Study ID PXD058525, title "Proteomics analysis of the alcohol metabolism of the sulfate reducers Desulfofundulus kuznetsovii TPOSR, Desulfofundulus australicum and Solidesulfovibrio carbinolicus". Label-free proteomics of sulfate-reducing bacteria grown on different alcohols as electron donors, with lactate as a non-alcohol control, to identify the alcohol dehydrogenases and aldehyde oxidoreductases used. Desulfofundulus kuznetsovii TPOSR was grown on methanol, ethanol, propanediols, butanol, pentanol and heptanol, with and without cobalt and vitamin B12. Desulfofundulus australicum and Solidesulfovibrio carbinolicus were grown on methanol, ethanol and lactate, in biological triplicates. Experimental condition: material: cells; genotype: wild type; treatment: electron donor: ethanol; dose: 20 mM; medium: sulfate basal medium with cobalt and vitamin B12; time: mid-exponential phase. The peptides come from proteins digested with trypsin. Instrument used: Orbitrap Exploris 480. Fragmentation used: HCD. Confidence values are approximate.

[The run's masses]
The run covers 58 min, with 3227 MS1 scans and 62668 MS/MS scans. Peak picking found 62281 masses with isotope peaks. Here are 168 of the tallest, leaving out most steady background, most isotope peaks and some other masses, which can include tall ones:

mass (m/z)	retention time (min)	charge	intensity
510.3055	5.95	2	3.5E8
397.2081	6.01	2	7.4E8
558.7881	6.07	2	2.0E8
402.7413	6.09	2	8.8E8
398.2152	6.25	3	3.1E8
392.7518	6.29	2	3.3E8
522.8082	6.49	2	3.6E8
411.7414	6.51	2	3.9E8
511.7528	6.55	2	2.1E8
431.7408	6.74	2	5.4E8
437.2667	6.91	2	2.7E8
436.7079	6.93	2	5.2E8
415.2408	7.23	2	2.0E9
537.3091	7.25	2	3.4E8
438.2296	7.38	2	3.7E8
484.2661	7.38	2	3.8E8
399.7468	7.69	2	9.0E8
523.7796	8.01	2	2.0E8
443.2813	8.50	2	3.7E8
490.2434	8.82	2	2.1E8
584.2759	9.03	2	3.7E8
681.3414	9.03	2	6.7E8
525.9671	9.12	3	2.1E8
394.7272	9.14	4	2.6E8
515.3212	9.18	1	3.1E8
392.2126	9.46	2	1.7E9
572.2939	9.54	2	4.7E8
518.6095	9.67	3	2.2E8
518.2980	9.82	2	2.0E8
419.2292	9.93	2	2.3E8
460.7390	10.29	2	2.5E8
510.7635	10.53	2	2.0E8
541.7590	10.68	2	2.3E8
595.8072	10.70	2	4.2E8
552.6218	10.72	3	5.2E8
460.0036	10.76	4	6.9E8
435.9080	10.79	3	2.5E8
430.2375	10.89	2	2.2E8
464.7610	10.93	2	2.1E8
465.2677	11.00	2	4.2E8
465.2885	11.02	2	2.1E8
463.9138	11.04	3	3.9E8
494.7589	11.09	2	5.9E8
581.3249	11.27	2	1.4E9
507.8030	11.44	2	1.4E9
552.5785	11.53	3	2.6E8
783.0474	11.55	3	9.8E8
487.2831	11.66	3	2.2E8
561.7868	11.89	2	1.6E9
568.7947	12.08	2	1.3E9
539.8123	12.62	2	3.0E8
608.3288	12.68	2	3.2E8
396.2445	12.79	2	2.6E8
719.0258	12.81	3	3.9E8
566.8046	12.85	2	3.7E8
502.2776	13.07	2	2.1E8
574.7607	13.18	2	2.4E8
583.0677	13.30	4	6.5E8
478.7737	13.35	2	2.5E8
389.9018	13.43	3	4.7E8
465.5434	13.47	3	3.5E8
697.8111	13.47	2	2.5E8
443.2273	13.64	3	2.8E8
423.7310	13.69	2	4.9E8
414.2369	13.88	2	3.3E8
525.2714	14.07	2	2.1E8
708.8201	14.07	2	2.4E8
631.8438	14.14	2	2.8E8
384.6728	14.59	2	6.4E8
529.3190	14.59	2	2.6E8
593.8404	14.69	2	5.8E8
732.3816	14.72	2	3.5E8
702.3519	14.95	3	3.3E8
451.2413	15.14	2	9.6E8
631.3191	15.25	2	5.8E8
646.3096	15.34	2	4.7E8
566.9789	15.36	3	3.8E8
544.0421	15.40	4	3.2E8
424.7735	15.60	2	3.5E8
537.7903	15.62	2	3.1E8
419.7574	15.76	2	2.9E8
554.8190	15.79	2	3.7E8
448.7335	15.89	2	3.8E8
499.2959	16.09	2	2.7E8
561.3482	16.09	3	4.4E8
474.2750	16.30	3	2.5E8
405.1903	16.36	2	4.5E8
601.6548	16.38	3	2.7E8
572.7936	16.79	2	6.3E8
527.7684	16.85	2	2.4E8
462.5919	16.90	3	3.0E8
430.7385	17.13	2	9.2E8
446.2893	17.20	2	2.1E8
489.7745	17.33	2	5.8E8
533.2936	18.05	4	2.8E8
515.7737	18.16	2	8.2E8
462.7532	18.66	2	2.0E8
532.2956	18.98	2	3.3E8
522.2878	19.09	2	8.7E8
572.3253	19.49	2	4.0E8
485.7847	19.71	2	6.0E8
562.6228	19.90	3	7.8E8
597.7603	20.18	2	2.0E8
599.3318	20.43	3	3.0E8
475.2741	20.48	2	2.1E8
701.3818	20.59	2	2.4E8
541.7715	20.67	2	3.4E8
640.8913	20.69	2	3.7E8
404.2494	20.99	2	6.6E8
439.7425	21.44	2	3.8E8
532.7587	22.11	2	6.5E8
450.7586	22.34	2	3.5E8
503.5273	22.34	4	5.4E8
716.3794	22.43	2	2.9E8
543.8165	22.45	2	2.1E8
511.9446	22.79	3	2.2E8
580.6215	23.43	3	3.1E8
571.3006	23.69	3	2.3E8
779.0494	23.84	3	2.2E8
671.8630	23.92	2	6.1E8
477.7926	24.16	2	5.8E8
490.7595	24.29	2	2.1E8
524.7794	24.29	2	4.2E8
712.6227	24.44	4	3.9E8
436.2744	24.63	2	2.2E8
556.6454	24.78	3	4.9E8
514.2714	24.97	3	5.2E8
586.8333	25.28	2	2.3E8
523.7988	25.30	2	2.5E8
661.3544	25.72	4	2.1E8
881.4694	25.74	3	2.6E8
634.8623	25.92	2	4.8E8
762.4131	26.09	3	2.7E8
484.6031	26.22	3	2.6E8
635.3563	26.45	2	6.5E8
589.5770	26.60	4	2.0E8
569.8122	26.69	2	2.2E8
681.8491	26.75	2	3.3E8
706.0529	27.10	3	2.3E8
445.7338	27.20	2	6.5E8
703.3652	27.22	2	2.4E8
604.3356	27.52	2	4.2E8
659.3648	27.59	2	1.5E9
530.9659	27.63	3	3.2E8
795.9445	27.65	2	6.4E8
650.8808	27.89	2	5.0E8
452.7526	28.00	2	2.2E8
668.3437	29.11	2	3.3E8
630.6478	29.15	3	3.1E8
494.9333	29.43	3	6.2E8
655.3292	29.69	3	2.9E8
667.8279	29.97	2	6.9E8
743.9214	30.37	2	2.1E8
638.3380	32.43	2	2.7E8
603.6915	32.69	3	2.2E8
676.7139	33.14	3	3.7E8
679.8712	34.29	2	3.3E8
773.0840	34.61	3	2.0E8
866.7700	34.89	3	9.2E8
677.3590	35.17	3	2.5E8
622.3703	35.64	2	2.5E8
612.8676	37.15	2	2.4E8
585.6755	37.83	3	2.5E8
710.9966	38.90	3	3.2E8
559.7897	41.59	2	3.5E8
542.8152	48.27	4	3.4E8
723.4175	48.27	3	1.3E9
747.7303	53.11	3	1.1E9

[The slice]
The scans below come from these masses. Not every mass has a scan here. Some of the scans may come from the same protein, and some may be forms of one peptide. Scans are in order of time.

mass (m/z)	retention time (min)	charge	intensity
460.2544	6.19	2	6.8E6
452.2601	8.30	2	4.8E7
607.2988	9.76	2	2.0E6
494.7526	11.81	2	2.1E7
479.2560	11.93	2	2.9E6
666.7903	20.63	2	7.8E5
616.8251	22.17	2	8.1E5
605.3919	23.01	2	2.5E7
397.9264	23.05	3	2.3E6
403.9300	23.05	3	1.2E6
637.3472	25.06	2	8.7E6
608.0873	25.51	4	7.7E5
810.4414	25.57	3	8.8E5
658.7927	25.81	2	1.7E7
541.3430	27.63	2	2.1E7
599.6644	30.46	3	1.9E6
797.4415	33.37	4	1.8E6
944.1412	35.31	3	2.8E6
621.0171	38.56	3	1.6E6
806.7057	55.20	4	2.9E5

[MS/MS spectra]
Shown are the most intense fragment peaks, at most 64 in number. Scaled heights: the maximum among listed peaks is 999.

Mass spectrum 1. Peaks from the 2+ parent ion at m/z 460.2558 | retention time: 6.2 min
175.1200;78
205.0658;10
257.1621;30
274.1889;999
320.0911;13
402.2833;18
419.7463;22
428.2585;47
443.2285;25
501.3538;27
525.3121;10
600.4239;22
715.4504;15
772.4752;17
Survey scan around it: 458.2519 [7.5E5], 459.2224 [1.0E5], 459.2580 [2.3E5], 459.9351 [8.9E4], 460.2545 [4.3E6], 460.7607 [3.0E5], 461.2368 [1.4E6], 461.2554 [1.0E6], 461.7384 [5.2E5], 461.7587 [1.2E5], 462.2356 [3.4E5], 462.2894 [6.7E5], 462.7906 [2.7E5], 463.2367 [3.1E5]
Explained peaks:
175.1200	y1 +R
402.2833	y3 +VK
501.3538	y4 +V
600.4239	y5 +V
715.4504	y6 +D
772.4752	y7 +G
205.0658	b2 +M[+15.9949]G
320.0911	b3 +D
428.2585	p-CH4SO++
Suggested sequence: M[+15.9949]GDVVVKR
Confidence in the match: probable
From: Membrane protein insertase YidC (yidC, A0A4V0YQM7, Solidesulfovibrio carbinolicus)

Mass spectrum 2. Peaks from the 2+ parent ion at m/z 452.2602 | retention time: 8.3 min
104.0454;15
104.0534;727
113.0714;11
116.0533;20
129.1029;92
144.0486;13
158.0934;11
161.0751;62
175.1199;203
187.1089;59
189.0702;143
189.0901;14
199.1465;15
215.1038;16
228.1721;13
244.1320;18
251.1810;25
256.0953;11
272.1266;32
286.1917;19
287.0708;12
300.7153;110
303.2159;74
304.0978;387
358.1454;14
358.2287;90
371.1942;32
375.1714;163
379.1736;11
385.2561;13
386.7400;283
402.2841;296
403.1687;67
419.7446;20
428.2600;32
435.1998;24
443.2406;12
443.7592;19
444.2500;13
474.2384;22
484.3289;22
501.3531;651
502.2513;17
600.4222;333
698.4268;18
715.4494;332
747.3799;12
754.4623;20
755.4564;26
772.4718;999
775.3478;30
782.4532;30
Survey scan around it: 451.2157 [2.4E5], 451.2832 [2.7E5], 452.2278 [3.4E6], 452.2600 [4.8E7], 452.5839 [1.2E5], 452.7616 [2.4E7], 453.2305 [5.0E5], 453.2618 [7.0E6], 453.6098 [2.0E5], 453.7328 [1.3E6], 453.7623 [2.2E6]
Relative to scan 1, the neutral mass is about 15.99 Da lighter. Shared peaks include scan 1's y1, y3, y4, y5, y6 and y7. Shifted by that mass: scan 1's b2 to 189.0702, b3 to 304.0978.
Explained peaks:
175.1199	y1 +R
303.2159	y2 +K
402.2841	y3 +V
501.3531	y4 +V
251.1810	y4++
600.4222	y5 +V
300.7153	y5++
715.4494	y6 +D
358.2287	y6++
772.4718	y7 +G
386.7400	y7++
189.0702	b2 +MG
304.0978	b3 +D
403.1687	b4 +V
158.0934	y1-NH3
286.1917	y2-NH3
385.2561	y3-NH3
484.3289	y4-NH3
698.4268	y6-NH3
754.4623	y7-H2O
161.0751	a2
375.1714	a4
187.1089	int. DV-CO
199.1465	int. VV
215.1038	int. DV
228.1721	int. VK
272.1266	int. GDV
371.1942	int. GDVV
104.0534	Imm-M
Suggested sequence: MGDVVVKR
Confidence in the match: confident
From: Membrane protein insertase YidC (yidC, A0A4V0YQM7, Solidesulfovibrio carbinolicus)

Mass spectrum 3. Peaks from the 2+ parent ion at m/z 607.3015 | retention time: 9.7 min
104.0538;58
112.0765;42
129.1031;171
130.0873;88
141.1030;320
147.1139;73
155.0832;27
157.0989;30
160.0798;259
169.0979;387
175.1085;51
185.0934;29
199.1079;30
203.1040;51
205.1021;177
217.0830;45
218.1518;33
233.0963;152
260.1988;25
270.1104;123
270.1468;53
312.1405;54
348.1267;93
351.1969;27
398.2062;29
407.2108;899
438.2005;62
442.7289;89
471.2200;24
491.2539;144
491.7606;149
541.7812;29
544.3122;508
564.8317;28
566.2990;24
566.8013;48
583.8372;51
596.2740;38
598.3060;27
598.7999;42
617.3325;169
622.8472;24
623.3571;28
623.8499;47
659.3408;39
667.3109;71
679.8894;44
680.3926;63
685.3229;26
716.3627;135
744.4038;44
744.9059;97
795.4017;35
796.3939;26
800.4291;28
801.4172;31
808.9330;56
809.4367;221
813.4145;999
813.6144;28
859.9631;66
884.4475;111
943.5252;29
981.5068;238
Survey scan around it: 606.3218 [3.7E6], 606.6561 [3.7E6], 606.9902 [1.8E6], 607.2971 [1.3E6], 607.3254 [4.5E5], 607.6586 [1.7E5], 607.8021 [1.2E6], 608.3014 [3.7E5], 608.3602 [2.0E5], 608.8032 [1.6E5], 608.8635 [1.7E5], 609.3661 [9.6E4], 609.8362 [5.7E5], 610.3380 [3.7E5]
Explained peaks:
147.1139	y1 +K
218.1518	y2 +A
544.3122	y5 +PTQ
659.3408	y6 +D
716.3627	y7 +G
813.4145	y8 +P
407.2108	y8++
884.4475	y9 +A
442.7289	y9++
981.5068	y10 +P
491.2539	y10++
541.7812	y11++ +T
233.0963	b2 +MT
129.1031	y1-H2O
130.0873	y1-NH3
795.4017	y8-H2O
796.3939	y8-NH3
398.2062	y8-H2O++
312.1405	b3-H2O
205.1021	a2
141.1030	int. PA-CO
155.0832	int. PG
169.0979	int. PA
199.1079	int. TP
270.1104	int. PGD
270.1468	int. TPA
438.2005	int. PAPGD
596.2740	int. PGDPTQ
104.0538	Imm-M
Suggested sequence: MTPAPGDPTQAK
Confidence in the match: confident
From: Membrane protein insertase YidC (yidC, A0A4V0YQM7, Solidesulfovibrio carbinolicus)

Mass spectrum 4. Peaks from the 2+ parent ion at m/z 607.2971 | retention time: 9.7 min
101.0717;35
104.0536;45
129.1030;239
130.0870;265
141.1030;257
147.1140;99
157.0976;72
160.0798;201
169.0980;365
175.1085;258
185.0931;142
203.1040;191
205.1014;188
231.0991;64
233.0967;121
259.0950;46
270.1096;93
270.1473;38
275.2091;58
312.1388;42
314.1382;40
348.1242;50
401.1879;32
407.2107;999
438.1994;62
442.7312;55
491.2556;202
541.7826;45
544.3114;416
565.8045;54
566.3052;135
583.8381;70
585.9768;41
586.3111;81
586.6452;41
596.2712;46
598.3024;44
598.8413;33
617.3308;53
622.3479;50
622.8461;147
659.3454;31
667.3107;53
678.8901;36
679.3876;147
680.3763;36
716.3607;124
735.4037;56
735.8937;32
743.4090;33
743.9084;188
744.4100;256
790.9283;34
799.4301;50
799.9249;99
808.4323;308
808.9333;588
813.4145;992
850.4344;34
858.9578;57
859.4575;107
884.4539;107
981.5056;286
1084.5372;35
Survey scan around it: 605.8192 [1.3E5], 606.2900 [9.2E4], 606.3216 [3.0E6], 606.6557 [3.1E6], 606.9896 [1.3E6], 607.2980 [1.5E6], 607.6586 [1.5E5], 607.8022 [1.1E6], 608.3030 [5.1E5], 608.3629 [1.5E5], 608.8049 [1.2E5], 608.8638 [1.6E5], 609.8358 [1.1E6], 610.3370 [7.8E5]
Same precursor as scan 3 and at about the same time. The peaks in common include that scan's y7, y8, y8++, y9, y9++, y10, y10++ and y11++.
Explained peaks:
147.1140	y1 +K
544.3114	y5
659.3454	y6 +D
716.3607	y7 +G
813.4145	y8 +P
407.2107	y8++
884.4539	y9 +A
442.7312	y9++
981.5056	y10 +P
491.2556	y10++
541.7826	y11++ +T
233.0967	b2 +MT
401.1879	b4 +PA
129.1030	y1-H2O
130.0870	y1-NH3
312.1388	b3-H2O
205.1014	a2
141.1030	int. PA-CO
169.0980	int. PA
270.1096	int. PGD
270.1473	int. TPA
314.1382	int. DPT
438.1994	int. PAPGD
596.2712	int. PGDPTQ
101.0717	Imm-Q
104.0536	Imm-M
Suggested sequence: MTPAPGDPTQAK
Confidence in the match: probable
From: Membrane protein insertase YidC (yidC, A0A4V0YQM7, Solidesulfovibrio carbinolicus)

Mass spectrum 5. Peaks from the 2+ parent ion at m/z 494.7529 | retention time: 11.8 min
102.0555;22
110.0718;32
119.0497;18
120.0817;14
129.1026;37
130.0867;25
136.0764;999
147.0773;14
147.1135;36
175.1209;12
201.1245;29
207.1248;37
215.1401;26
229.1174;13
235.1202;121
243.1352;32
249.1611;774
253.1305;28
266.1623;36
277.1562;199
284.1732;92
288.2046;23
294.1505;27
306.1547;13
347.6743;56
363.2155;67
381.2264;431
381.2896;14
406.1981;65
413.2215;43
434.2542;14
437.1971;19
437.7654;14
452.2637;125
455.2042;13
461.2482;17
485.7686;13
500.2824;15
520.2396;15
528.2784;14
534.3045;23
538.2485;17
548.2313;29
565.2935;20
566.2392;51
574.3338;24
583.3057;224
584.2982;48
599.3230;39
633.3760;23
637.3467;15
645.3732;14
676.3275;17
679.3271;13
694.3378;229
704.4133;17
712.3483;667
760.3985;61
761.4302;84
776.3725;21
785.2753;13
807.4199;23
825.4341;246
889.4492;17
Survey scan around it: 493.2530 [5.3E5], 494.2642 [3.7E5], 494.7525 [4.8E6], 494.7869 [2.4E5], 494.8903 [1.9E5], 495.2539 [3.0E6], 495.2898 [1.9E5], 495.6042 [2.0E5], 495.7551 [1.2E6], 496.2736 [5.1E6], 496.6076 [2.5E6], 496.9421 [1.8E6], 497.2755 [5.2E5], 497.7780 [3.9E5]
Explained peaks:
147.1135	y1 +K
284.1732	y2 +H
381.2264	y3 +P
452.2637	y4 +A
583.3057	y5 +M
712.3483	y6 +E
825.4341	y7 +L
413.2215	y7++
277.1562	b2 +YL
406.1981	b3 +E
129.1026	y1-H2O
130.0867	y1-NH3
266.1623	y2-H2O
363.2155	y3-H2O
434.2542	y4-H2O
694.3378	y6-H2O
347.6743	y6-H2O++
807.4199	y7-H2O
249.1611	a2
207.1248	int. PH-CO
215.1401	int. LE-CO
235.1202	int. PH
243.1352	int. LE
437.1971	int. MAPH
102.0555	Imm-E
110.0718	Imm-H
136.0764	Imm-Y
Suggested sequence: YLEMAPHK
Confidence in the match: confident
From: Membrane protein insertase YidC (yidC, A0A4V0YQM7, Solidesulfovibrio carbinolicus)
Looks chimeric with: VEDALNATR (2+), giving y1 175.1209, b2 229.1174, y4 461.2482, y5 574.3338, y6 645.3732, y7 760.3985

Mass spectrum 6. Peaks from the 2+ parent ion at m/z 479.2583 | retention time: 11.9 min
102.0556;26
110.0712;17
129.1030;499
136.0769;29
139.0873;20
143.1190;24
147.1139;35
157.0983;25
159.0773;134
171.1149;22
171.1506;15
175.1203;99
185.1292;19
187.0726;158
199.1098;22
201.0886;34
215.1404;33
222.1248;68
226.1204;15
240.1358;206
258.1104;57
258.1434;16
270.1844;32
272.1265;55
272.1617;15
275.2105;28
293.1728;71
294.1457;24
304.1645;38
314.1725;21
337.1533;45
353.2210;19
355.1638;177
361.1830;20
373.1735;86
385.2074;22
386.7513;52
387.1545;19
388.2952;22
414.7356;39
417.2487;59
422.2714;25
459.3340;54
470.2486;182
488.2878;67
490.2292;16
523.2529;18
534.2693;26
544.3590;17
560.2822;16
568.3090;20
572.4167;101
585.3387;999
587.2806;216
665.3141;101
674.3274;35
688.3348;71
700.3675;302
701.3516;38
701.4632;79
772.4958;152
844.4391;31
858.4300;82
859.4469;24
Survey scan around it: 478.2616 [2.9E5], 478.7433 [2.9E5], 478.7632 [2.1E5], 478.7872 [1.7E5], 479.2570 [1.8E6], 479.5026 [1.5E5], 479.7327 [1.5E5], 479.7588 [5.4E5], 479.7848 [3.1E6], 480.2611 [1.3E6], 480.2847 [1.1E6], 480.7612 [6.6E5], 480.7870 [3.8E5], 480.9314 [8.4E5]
Explained peaks:
175.1203	y1 +R
304.1645	y2 +E
361.1830	y3 +G
490.2292	y4 +E
587.2806	y5 +P
294.1457	y5++
688.3348	y6 +T
858.4300	y8 +GL
157.0983	b2 +VG
270.1844	b3 +L
139.0873	b2-H2O
353.2210	b4-H2O
129.1030	a2
470.2486	p-H2O++
272.1617	int. GLT
102.0556	Imm-E
Suggested sequence: VGLTPEGER
Confidence in the match: confident
From: MarR family transcriptional regulator (C3Y92_13165, A0A4P6HNB4, Solidesulfovibrio carbinolicus)

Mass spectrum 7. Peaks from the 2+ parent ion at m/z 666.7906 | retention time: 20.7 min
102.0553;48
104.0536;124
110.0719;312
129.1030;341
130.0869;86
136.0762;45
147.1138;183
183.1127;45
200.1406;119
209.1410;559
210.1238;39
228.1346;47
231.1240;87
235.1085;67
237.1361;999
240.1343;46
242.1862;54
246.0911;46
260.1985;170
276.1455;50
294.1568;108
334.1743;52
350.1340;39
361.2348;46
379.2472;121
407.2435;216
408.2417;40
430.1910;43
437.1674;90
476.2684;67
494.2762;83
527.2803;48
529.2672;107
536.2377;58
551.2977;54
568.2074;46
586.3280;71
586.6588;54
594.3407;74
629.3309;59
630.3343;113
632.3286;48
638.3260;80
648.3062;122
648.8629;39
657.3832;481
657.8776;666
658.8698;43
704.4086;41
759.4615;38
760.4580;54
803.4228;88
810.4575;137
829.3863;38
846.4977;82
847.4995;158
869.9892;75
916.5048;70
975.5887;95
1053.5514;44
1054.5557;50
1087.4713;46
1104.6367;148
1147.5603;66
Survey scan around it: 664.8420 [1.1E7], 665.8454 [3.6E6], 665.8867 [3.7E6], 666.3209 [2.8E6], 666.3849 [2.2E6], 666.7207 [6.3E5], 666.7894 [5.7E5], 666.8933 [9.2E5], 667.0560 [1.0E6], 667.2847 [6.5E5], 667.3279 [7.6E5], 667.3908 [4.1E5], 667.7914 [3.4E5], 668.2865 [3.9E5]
Explained peaks:
147.1138	y1 +K
829.3863	y6
1087.4713	y8 +EE
246.0911	b2 +MN
129.1030	y1-H2O
130.0869	y1-NH3
102.0553	Imm-E
104.0536	Imm-M
136.0762	Imm-Y
Suggested sequence: MNEEM[+15.9949]MQLYK
Confidence in the match: possible
Other candidates: MNEEMM[+15.9949]QLYK (possible)
Same sequence; the site is what is uncertain.
From: Membrane protein insertase YidC (yidC, A0A4V0YQM7, Solidesulfovibrio carbinolicus)

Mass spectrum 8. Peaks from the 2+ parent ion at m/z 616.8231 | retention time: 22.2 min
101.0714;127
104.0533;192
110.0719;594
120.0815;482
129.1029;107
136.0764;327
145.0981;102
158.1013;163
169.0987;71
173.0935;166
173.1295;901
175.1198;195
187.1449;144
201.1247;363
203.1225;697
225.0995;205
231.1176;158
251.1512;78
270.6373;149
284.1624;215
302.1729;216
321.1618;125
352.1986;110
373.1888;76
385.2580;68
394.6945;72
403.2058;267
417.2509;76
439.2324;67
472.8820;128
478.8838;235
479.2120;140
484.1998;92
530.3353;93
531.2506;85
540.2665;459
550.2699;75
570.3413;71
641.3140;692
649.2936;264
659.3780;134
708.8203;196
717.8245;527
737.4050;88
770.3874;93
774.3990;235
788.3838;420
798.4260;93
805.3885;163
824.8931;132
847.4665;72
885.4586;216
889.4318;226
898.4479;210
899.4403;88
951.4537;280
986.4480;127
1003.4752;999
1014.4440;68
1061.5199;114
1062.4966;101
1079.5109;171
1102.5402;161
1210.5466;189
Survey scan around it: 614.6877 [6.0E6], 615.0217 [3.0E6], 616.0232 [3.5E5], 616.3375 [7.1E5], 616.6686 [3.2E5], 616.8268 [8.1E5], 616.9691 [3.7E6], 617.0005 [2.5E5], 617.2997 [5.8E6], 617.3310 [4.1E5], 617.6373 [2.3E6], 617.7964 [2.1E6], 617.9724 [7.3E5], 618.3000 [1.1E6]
Explained peaks:
175.1198	y1 +R
385.2580	y3 +PL
570.3413	y6 +GGA
798.4260	y8 +NN
885.4586	y9 +S
120.0815	Imm-F
Suggested sequence: FSLSNNGGAPLR
Confidence in the match: probable
From: Membrane protein insertase YidC (yidC, A0A4V0YQM7, Solidesulfovibrio carbinolicus)
Looks chimeric with: SLTIHSMQYFTHNNR (3+), giving b2 201.1247, b3 302.1729, y3 403.2058, y4 540.2665, y5 641.3140, b7 770.3874, y6 788.3838, b8 898.4479, y7 951.4537, b9 1061.5199, y8 1079.5109, y9 1210.5466

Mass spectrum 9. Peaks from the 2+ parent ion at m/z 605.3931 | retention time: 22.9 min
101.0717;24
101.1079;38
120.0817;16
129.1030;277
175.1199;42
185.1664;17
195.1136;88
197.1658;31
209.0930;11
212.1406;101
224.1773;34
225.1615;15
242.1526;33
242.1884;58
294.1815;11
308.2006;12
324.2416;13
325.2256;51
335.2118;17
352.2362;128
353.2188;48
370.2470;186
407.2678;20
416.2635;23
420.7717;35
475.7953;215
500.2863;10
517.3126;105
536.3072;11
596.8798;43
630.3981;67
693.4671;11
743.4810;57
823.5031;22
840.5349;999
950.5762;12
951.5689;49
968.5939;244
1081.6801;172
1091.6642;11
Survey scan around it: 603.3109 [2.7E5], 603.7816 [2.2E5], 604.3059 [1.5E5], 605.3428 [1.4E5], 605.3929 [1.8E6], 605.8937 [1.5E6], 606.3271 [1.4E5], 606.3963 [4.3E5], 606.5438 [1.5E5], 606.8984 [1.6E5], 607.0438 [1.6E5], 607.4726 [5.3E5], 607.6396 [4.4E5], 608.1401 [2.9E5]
Explained peaks:
175.1199	y1 +R
416.2635	y3 +QL
517.3126	y4 +T
630.3981	y5 +L
743.4810	y6 +L
840.5349	y7 +P
420.7717	y7++
968.5939	y8 +Q
1081.6801	y9 +L
242.1884	b2 +KL
370.2470	b3 +Q
693.4671	b6 +PLL
500.2863	y4-NH3
823.5031	y7-NH3
950.5762	y8-H2O
951.5689	y8-NH3
475.7953	y8-H2O++
224.1773	b2-H2O
225.1615	b2-NH3
352.2362	b3-H2O
353.2188	b3-NH3
101.1079	a1
596.8798	p-NH3++
242.1526	int. LQ
101.0717	Imm-Q
Suggested sequence: KLQPLLTQLR
Confidence in the match: confident
From: Membrane protein insertase YidC (yidC, A0A4V0YQM7, Solidesulfovibrio carbinolicus)

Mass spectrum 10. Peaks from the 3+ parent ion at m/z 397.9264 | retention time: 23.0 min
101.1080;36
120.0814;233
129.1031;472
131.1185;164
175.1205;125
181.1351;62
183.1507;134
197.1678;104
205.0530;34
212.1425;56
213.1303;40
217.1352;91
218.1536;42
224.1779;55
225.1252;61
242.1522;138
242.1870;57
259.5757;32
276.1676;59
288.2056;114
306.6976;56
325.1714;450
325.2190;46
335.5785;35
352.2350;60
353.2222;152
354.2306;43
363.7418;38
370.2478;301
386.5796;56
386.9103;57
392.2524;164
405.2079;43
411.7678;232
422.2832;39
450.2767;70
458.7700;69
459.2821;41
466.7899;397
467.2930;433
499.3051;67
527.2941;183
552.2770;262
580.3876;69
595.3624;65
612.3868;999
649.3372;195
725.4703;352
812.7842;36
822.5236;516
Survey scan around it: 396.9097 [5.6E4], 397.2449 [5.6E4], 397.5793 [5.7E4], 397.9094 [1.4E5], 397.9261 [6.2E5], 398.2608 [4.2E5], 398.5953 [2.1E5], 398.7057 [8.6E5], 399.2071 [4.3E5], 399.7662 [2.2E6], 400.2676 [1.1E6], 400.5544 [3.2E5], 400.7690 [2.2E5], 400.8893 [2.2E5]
Against scan 9, this peptide measures about 18.01 Da lighter. Shared peaks include scan 9's b2, b3 and y1. Moved by the same mass, divided by the ion's charge: that scan's y4 to 499.3051, y5 to 612.3868, y6 to 725.4703, y7 to 822.5236, y7++ to 411.7678.
Explained peaks:
175.1205	y1 +R
288.2056	y2 +L
499.3051	y4 +T[-18.0106]Q
612.3868	y5 +L
306.6976	y5++
725.4703	y6 +L
822.5236	y7 +P
411.7678	y7++
242.1870	b2 +KL
370.2478	b3 +Q
580.3876	b5 +PL
595.3624	y5-NH3
354.2306	y6-H2O++
466.7899	y8-H2O++
224.1779	b2-H2O
352.2350	b3-H2O
353.2222	b3-NH3
450.2767	b4-NH3
101.1080	a1
392.2524	p-NH3+++
242.1522	int. LQ
467.2930	y8-H2O++ iso1
Suggested sequence: KLQPLLT[-18.0106]QLR
Confidence in the match: probable
From: Membrane protein insertase YidC (yidC, A0A4V0YQM7, Solidesulfovibrio carbinolicus)

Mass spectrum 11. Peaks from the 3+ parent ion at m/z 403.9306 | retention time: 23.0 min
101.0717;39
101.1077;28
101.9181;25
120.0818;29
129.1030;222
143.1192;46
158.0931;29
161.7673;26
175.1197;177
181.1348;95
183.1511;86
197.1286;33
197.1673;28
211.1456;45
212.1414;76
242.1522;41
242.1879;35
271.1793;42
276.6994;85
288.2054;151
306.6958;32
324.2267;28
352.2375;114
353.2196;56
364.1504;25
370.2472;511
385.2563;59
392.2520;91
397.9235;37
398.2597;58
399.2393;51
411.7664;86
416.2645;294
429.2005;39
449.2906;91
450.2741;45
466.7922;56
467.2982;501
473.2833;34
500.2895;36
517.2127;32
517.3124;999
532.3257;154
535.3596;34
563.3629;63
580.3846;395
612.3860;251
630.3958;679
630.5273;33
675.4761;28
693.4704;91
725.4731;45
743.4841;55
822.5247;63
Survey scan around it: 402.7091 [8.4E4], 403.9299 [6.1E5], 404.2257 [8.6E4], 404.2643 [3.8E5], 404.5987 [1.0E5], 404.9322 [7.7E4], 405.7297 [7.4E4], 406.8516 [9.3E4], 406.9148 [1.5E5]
Same neutral mass as scan 9, in a different charge state and at about the same time. Shared peaks include scan 9's b2, b3, b6, y1, y3, y4, y5 and y6.
Explained peaks:
175.1197	y1 +R
288.2054	y2 +L
416.2645	y3 +Q
517.3124	y4 +T
630.3958	y5 +L
743.4841	y6 +L
242.1879	b2 +KL
370.2472	b3 +Q
467.2982	b4 +P
580.3846	b5 +L
693.4704	b6 +L
158.0931	y1-NH3
271.1793	y2-NH3
399.2393	y3-NH3
500.2895	y4-NH3
612.3860	y5-H2O
306.6958	y5-H2O++
725.4731	y6-H2O
822.5247	y7-H2O
411.7664	y7-H2O++
352.2375	b3-H2O
353.2196	b3-NH3
449.2906	b4-H2O
450.2741	b4-NH3
563.3629	b5-NH3
101.1077	a1
397.9235	p-H2O+++
183.1511	int. PL-CO
211.1456	int. PL
242.1522	int. LQ
101.0717	Imm-Q
Suggested sequence: KLQPLLTQLR
Confidence in the match: confident
From: Membrane protein insertase YidC (yidC, A0A4V0YQM7, Solidesulfovibrio carbinolicus)

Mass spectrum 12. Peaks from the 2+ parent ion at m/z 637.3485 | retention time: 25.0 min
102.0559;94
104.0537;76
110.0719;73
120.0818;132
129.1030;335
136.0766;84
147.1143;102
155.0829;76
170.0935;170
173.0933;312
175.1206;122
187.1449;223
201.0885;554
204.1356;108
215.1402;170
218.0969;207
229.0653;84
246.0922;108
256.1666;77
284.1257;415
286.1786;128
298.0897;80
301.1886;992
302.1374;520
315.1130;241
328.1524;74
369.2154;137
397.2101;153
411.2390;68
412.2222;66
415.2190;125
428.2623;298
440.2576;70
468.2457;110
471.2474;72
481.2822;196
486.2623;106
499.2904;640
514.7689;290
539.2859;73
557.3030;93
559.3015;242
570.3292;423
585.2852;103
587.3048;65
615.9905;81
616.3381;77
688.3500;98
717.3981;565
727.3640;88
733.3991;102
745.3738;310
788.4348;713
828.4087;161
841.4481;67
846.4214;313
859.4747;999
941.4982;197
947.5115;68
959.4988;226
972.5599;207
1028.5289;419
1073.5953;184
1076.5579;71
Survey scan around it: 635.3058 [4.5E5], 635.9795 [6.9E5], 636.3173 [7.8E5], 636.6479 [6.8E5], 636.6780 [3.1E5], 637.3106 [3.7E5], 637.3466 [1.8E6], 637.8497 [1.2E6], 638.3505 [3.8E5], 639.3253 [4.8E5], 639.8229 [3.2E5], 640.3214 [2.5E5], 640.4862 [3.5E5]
Explained peaks:
147.1143	y1 +K
204.1356	y2 +G
301.1886	y3 +P
499.2904	y5 +PT
570.3292	y6 +A
717.3981	y7 +F
788.4348	y8 +A
859.4747	y9 +A
972.5599	y10 +L
1073.5953	y11 +T
201.0885	b2 +AE
302.1374	b3 +T
415.2190	b4 +L
486.2623	b5 +A
557.3030	b6 +A
129.1030	y1-H2O
481.2822	y5-H2O
284.1257	b3-H2O
397.2101	b4-H2O
468.2457	b5-H2O
539.2859	b6-H2O
173.0933	a2
155.0829	int. PG
187.1449	int. TL-CO
215.1402	int. TL
256.1666	int. LAA
286.1786	int. TLA
102.0559	Imm-E
120.0818	Imm-F
Suggested sequence: AETLAAFAPTPGK
Confidence in the match: confident
From: Membrane protein insertase YidC (yidC, A0A4V0YQM7, Solidesulfovibrio carbinolicus)

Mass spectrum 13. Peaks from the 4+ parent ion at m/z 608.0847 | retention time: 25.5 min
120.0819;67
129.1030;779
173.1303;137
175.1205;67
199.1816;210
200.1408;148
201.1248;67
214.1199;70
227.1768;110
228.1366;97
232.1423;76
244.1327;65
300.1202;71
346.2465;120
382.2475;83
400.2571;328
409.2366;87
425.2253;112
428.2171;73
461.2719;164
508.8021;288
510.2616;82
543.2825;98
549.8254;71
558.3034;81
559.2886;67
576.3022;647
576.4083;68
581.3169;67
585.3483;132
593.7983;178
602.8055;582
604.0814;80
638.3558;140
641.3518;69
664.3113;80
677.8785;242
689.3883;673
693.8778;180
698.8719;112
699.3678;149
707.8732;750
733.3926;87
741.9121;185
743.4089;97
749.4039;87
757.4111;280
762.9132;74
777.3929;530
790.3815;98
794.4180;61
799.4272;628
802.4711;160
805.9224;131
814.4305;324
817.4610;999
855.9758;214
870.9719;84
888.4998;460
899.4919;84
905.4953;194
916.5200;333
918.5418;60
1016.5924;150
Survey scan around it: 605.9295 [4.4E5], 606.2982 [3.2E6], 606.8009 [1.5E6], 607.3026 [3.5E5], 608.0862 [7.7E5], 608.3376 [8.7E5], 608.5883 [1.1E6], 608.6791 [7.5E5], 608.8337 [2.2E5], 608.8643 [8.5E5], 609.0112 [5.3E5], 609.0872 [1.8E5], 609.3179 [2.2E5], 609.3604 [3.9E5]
Explained peaks:
346.2465	y3 +KAK
461.2719	y4 +D
576.3022	y5 +D
689.3883	y6 +I
802.4711	y7 +L
916.5200	y8 +N
762.9132	y14++
664.3113	b5
777.3929	b6 +I
905.4953	b7 +K
559.2886	b9++ +PD
602.8055	b10++ +S
707.8732	b12++ +PL
757.4111	b13++ +V
814.4305	b14++ +N
543.2825	b14+++
870.9719	b15++ +L
129.1030	y1-H2O
200.1408	y2-H2O
201.1248	y2-NH3
899.4919	y8-NH3
593.7983	b10-H2O++
698.8719	b12-H2O++
699.3678	b12-NH3++
805.9224	b14-NH3++
199.1816	int. LI-CO
214.1199	int. VN
227.1768	int. LI
228.1366	int. NL
244.1327	int. DK
300.1202	int. PDS
428.2171	int. KPDS
510.2616	int. PDSPL
Suggested sequence: NYRETIKPDSPLVNLIDDKAK
Confidence in the match: confident
From: Membrane protein insertase YidC (yidC, A0A4V0YQM7, Solidesulfovibrio carbinolicus)
Looks chimeric with: SLKAPLIFDGR (2+), giving y1 175.1205, y2 232.1423, b4 400.2571, y7 817.4610, y8 888.4998, y9 1016.5924

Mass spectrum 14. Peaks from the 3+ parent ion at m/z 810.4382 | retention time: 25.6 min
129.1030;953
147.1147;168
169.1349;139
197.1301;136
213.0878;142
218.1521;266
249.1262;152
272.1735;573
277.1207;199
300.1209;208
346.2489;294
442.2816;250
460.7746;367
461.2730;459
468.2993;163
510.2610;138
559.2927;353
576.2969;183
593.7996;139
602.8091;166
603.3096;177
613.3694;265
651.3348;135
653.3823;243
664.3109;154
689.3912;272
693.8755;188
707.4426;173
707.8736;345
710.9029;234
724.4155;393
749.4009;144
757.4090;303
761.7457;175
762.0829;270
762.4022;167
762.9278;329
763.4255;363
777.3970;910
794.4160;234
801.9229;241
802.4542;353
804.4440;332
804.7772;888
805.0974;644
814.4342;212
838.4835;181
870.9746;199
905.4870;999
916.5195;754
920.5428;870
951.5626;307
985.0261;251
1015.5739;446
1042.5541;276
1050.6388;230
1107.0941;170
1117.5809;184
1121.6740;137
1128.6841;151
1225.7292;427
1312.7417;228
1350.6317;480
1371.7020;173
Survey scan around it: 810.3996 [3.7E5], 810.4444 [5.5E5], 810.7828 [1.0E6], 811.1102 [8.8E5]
The same neutral mass as scan 13, in a different charge state and at about the same time. The peaks in common include scan 13's b14++, b15++, y3, y4, y5, y6, y8 and y14++.
Explained peaks:
147.1147	y1 +K
218.1521	y2 +A
346.2489	y3 +K
461.2730	y4 +D
576.2969	y5 +D
689.3912	y6 +I
916.5195	y8 +NL
1015.5739	y9 +V
1128.6841	y10 +L
1225.7292	y11 +P
613.3694	y11++
1312.7417	y12 +S
762.9278	y14++ +PD
664.3109	b5
777.3970	b6 +I
905.4870	b7 +K
1117.5809	b9 +PD
559.2927	b9++
602.8091	b10++ +S
651.3348	b11++ +P
707.8736	b12++ +L
757.4090	b13++ +V
814.4342	b14++ +N
870.9746	b15++ +L
985.0261	b17++ +ID
1042.5541	b18++ +D
129.1030	y1-H2O
593.7996	b10-H2O++
749.4009	a6
804.4440	p-H2O+++
804.7772	p-NH3+++
213.0878	int. PD
300.1209	int. PDS
510.2610	int. PDSPL
603.3096	b10++ iso1
763.4255	y14++ iso1
Suggested sequence: NYRETIKPDSPLVNLIDDKAK
Confidence in the match: probable
From: Membrane protein insertase YidC (yidC, A0A4V0YQM7, Solidesulfovibrio carbinolicus)
Looks chimeric with: EFVTLSYKNPDGSAPVAGQPVPR (3+), giving y2 272.1735, b2 277.1207, y4 468.2993, y6 653.3823, y7 724.4155, y9 920.5428

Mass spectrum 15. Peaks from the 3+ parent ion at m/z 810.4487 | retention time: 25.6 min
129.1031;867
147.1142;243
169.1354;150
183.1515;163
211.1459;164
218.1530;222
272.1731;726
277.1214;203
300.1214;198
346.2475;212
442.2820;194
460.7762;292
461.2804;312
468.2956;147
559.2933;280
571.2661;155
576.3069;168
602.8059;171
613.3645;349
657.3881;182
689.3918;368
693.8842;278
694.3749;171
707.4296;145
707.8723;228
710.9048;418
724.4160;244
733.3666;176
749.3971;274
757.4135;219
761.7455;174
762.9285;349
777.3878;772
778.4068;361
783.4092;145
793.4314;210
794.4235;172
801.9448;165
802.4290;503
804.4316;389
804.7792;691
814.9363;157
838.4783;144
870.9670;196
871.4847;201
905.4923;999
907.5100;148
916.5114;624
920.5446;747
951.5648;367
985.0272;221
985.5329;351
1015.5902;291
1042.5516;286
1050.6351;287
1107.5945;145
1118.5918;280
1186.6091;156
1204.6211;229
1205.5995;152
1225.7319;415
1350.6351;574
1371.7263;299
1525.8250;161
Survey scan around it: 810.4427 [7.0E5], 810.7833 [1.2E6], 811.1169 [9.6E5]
The same neutral mass as scan 13, at another charge and at about the same time. Shared peaks include scan 13's b13++, b15++, y3, y4, y5, y6, y8 and y14++.
Explained peaks:
147.1142	y1 +K
218.1530	y2 +A
346.2475	y3 +K
461.2804	y4 +D
576.3069	y5 +D
689.3918	y6 +I
916.5114	y8 +NL
1015.5902	y9 +V
1225.7319	y11 +PL
613.3645	y11++
762.9285	y14++ +PDS
777.3878	b6
905.4923	b7 +K
559.2933	b9++ +PD
1204.6211	b10 +S
602.8059	b10++
707.8723	b12++ +PL
757.4135	b13++ +V
870.9670	b15++ +NL
985.0272	b17++ +ID
1042.5516	b18++ +D
129.1031	y1-H2O
985.5329	b8-NH3
1186.6091	b10-H2O
749.3971	a6
804.4316	p-H2O+++
804.7792	p-NH3+++
183.1515	int. PL-CO
211.1459	int. PL
300.1214	int. PDS
Suggested sequence: NYRETIKPDSPLVNLIDDKAK
Confidence in the match: confident
From: Membrane protein insertase YidC (yidC, A0A4V0YQM7, Solidesulfovibrio carbinolicus)

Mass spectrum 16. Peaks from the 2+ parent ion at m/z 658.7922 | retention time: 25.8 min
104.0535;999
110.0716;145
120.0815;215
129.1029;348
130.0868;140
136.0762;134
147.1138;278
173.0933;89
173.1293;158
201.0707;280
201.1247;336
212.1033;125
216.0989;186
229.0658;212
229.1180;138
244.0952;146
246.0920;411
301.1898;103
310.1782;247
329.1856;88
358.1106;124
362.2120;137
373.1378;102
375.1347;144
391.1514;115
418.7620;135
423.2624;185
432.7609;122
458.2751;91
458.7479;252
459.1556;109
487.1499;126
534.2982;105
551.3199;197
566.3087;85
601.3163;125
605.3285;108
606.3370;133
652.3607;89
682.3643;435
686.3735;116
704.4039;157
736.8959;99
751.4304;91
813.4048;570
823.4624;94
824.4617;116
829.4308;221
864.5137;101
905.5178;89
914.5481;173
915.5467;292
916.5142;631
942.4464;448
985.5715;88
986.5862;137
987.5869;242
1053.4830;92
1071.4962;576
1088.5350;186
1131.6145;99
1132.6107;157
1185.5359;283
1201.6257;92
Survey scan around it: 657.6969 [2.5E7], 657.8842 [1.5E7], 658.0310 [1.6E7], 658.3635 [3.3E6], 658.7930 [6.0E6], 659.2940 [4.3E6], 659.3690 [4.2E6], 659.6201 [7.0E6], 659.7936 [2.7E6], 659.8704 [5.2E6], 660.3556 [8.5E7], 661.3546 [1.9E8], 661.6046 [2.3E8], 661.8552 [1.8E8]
Explained peaks:
147.1138	y1 +K
310.1782	y2 +Y
423.2624	y3 +L
551.3199	y4 +Q
682.3643	y5 +M
813.4048	y6 +M
942.4464	y7 +E
1071.4962	y8 +E
1185.5359	y9 +N
246.0920	b2 +MN
375.1347	b3 +E
129.1029	y1-H2O
130.0868	y1-NH3
534.2982	y4-NH3
1053.4830	y8-H2O
229.0658	b2-NH3
358.1106	b3-NH3
487.1499	b4-NH3
216.0989	int. NE-CO
244.0952	int. NE
373.1378	int. NEE
391.1514	int. MMQ
104.0535	Imm-M
136.0762	Imm-Y
Suggested sequence: MNEEMMQLYK
Confidence in the match: confident
From: Membrane protein insertase YidC (yidC, A0A4V0YQM7, Solidesulfovibrio carbinolicus)
Looks chimeric with: AGHKPLFLLGGATGLIGDPSGKDKER (4+), giving b7 751.4304, b8 864.5137, y10 1088.5350, y11 1201.6257

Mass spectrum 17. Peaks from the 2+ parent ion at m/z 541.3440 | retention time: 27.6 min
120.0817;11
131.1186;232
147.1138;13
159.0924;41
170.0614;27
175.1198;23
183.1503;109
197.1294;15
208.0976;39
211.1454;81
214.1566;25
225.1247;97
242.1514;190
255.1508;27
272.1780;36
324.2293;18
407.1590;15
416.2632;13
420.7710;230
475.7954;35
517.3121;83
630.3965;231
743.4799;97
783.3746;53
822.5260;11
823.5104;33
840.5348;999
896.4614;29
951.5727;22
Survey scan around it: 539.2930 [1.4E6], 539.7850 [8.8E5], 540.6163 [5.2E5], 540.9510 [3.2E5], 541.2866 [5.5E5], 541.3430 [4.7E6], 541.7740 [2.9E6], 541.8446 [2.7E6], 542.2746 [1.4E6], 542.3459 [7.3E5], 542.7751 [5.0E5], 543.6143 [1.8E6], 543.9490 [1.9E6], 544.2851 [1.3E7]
Relative to scan 11, the neutral mass is about 128.10 Da lighter. Shared peaks include that scan's y1, y3, y4, y5 and y6. Moved by the same mass: scan 11's b3 to 242.1514 (b2 here).
Explained peaks:
175.1198	y1 +R
416.2632	y3 +QL
517.3121	y4 +T
630.3965	y5 +L
743.4799	y6 +L
840.5348	y7 +P
420.7710	y7++
242.1514	b2 +LQ
822.5260	y7-H2O
823.5104	y7-NH3
951.5727	y8-NH3
475.7954	y8-H2O++
225.1247	b2-NH3
214.1566	a2
183.1503	int. PL-CO
211.1454	int. PL
324.2293	int. PLL
Suggested sequence: LQPLLTQLR
Confidence in the match: confident
From: Membrane protein insertase YidC (yidC, A0A4V0YQM7, Solidesulfovibrio carbinolicus)

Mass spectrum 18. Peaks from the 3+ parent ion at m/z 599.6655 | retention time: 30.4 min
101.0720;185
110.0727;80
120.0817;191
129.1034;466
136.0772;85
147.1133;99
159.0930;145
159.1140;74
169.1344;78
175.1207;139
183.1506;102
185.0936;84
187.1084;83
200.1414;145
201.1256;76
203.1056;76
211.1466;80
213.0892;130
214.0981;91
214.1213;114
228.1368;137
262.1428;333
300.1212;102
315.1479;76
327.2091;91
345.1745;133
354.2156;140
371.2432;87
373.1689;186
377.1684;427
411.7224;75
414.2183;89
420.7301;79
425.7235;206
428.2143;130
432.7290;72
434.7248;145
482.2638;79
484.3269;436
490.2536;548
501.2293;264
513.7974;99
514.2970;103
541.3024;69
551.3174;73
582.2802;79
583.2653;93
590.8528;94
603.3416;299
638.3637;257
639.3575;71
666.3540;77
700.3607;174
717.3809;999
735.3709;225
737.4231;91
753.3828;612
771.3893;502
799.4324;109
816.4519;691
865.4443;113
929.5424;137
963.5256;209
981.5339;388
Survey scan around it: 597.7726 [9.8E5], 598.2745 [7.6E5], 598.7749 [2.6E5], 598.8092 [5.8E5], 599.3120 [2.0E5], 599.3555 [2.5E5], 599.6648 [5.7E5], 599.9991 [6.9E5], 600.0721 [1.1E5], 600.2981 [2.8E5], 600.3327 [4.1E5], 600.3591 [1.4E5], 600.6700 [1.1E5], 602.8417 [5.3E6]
Explained peaks:
147.1133	y1 +K
262.1428	y2 +D
377.1684	y3 +D
490.2536	y4 +I
603.3416	y5 +L
717.3809	y6 +N
816.4519	y7 +V
929.5424	y8 +L
513.7974	y9++ +P
771.3893	b7
434.7248	b8++ +P
981.5339	b9 +L
129.1034	y1-H2O
700.3607	y6-NH3
799.4324	y7-NH3
213.0892	b2-H2O
551.3174	b5-H2O
666.3540	b6-H2O
753.3828	b7-H2O
425.7235	b8-H2O++
963.5256	b9-H2O
482.2638	b9-H2O++
203.1056	a2
183.1506	int. PL-CO
185.0936	int. SP
200.1414	int. NL-CO
211.1466	int. PL
214.1213	int. VN
228.1368	int. NL
300.1212	int. PDS
428.2143	int. KPDS
514.2970	y9++ iso1
Suggested sequence: ETIKPDSPLVNLIDDK
Confidence in the match: confident
From: Membrane protein insertase YidC (yidC, A0A4V0YQM7, Solidesulfovibrio carbinolicus)

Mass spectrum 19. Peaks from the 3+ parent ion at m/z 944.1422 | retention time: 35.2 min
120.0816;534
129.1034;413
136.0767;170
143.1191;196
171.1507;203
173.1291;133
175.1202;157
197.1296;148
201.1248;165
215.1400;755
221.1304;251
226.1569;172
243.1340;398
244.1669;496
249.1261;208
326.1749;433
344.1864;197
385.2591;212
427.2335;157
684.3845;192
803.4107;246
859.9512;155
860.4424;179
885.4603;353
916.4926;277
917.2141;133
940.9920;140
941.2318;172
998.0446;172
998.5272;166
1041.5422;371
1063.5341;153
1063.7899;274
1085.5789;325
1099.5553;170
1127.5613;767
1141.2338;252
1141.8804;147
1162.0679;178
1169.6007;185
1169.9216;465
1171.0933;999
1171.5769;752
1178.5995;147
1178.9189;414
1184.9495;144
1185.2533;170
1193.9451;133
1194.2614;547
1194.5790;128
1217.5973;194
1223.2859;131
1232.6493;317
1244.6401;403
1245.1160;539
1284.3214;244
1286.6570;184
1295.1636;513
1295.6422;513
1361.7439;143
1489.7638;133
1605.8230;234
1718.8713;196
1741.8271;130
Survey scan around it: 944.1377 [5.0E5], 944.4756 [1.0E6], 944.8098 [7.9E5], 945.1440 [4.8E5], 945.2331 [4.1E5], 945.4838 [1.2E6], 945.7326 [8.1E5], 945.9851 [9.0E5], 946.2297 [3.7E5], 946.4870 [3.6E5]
Relative to scan 8, the neutral mass is about 1597.77 Da heavier. Shared peaks include that scan's y1, y3 and y9.
Explained peaks:
175.1202	y1 +R
385.2591	y3 +PL
684.3845	y7
885.4603	y9 +SN
1085.5789	y11 +SL
1232.6493	y12 +F
243.1340	b2 +EL
344.1864	b3 +T
1162.0679	y22-NH3++
326.1749	b3-H2O
215.1400	a2
120.0816	Imm-F
136.0767	Imm-Y
Suggested sequence: ELTFSGDSYIIDEKFSLSNNGGAPLR
Confidence in the match: probable
From: Membrane protein insertase YidC (yidC, A0A4V0YQM7, Solidesulfovibrio carbinolicus)

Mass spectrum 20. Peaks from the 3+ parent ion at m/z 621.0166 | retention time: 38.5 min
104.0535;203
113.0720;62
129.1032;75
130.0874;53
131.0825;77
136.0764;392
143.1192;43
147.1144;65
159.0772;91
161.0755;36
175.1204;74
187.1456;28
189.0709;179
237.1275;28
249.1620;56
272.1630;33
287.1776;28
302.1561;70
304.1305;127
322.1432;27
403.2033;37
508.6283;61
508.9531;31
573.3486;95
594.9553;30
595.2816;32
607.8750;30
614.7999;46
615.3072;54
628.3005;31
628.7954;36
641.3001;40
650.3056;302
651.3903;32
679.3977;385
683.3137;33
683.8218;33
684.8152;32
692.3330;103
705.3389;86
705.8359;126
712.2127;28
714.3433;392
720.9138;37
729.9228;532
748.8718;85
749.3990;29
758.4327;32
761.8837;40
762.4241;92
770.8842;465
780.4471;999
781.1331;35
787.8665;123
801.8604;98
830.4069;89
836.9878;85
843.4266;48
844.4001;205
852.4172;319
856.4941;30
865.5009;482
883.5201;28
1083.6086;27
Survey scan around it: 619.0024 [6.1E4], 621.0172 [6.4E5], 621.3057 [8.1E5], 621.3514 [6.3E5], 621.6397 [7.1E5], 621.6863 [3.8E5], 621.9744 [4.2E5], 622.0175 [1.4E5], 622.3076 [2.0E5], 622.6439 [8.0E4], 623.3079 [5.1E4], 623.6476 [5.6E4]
Explained peaks:
175.1204	y1 +R
573.3486	y4 +RLE
287.1776	y4++
679.3977	y12++
729.9228	y13++ +T
780.4471	y14++ +T
836.9878	y15++ +I
865.5009	y16++ +G
189.0709	b2 +MG
302.1561	b3 +I
403.2033	b4 +T
720.9138	y13-H2O++
856.4941	y16-H2O++
161.0755	a2
131.0825	int. TG-CO
159.0772	int. TG
272.1630	int. GIT
104.0535	Imm-M
Suggested sequence: MGITTGSLTVLVDRLER
Confidence in the match: probable
From: MarR family transcriptional regulator (C3Y92_13165, A0A4P6HNB4, Solidesulfovibrio carbinolicus)

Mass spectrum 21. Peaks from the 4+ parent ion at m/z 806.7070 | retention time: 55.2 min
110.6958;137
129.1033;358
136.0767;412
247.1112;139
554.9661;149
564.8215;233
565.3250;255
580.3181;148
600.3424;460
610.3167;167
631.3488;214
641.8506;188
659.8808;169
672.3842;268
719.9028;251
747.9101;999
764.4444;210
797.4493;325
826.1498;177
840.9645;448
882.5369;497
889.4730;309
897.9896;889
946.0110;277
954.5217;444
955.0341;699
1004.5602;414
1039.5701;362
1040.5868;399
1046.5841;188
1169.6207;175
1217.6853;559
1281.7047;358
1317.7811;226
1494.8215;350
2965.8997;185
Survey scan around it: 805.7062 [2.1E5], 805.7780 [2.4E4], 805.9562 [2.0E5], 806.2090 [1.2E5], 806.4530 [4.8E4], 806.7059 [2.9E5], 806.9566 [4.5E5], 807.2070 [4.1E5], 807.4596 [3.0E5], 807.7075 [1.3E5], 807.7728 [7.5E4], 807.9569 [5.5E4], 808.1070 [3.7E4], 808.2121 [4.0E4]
Explained peaks:
580.3181	y4
764.4444	y6 +AL
1039.5701	y8 +QF
1281.7047	y10 +LE
1494.8215	y13 +GGV
747.9101	y13++
797.4493	y14++ +V
840.9645	y15++ +S
897.9896	y16++ +N
954.5217	y17++ +I
672.3842	b6
882.5369	b8 +PL
1217.6853	b11 +YTA
889.4730	y16-NH3++
946.0110	y17-NH3++
564.8215	b10-H2O++
565.3250	b10-NH3++
600.3424	b11-H2O++
136.0767	Imm-Y
Suggested sequence: KITIDTPLYTAVINSVGGVLEQFALKNYR
Confidence in the match: probable
From: Membrane protein insertase YidC (yidC, A0A4V0YQM7, Solidesulfovibrio carbinolicus)

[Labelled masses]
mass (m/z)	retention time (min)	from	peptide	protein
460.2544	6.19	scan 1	M[+15.9949]GDVVVKR	yidC
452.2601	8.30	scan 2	MGDVVVKR	yidC
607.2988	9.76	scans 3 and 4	MTPAPGDPTQAK	yidC
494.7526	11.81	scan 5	YLEMAPHK	yidC
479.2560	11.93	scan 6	VGLTPEGER	MarR family transcriptional regulator (A0A4P6HNB4)
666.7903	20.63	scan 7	MNEEM[+15.9949]MQLYK (site uncertain)	yidC
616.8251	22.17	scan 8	FSLSNNGGAPLR	yidC
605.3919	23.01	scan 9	KLQPLLTQLR	yidC
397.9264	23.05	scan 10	KLQPLLT[-18.0106]QLR	yidC
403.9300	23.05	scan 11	KLQPLLTQLR	yidC
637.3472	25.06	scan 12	AETLAAFAPTPGK	yidC
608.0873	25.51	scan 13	NYRETIKPDSPLVNLIDDKAK	yidC
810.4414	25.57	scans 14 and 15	NYRETIKPDSPLVNLIDDKAK	yidC
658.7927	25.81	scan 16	MNEEMMQLYK	yidC
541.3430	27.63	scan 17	LQPLLTQLR	yidC
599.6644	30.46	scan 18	ETIKPDSPLVNLIDDK	yidC
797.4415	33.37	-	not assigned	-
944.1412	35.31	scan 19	ELTFSGDSYIIDEKFSLSNNGGAPLR	yidC
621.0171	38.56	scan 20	MGITTGSLTVLVDRLER	MarR family transcriptional regulator (A0A4P6HNB4)
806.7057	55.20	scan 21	KITIDTPLYTAVINSVGGVLEQFALKNYR	yidC

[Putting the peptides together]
- Scans 1, 2, 3, 4, 5, 7, 8, 9, 10, 11, 12, 13, 14, 15, 16, 17, 18, 19 and 21: 12 peptides of Membrane protein insertase YidC (yidC, A0A4V0YQM7, Solidesulfovibrio carbinolicus). These scans cover residues 55-114, 157-190, 305-312, 374-383, 393-402 and 478-489 of its 532 residues.
- Scans 6 and 20: 2 peptides of MarR family transcriptional regulator (C3Y92_13165, A0A4P6HNB4, Solidesulfovibrio carbinolicus). These scans cover residues 56-72 and 90-98 of its 137 residues.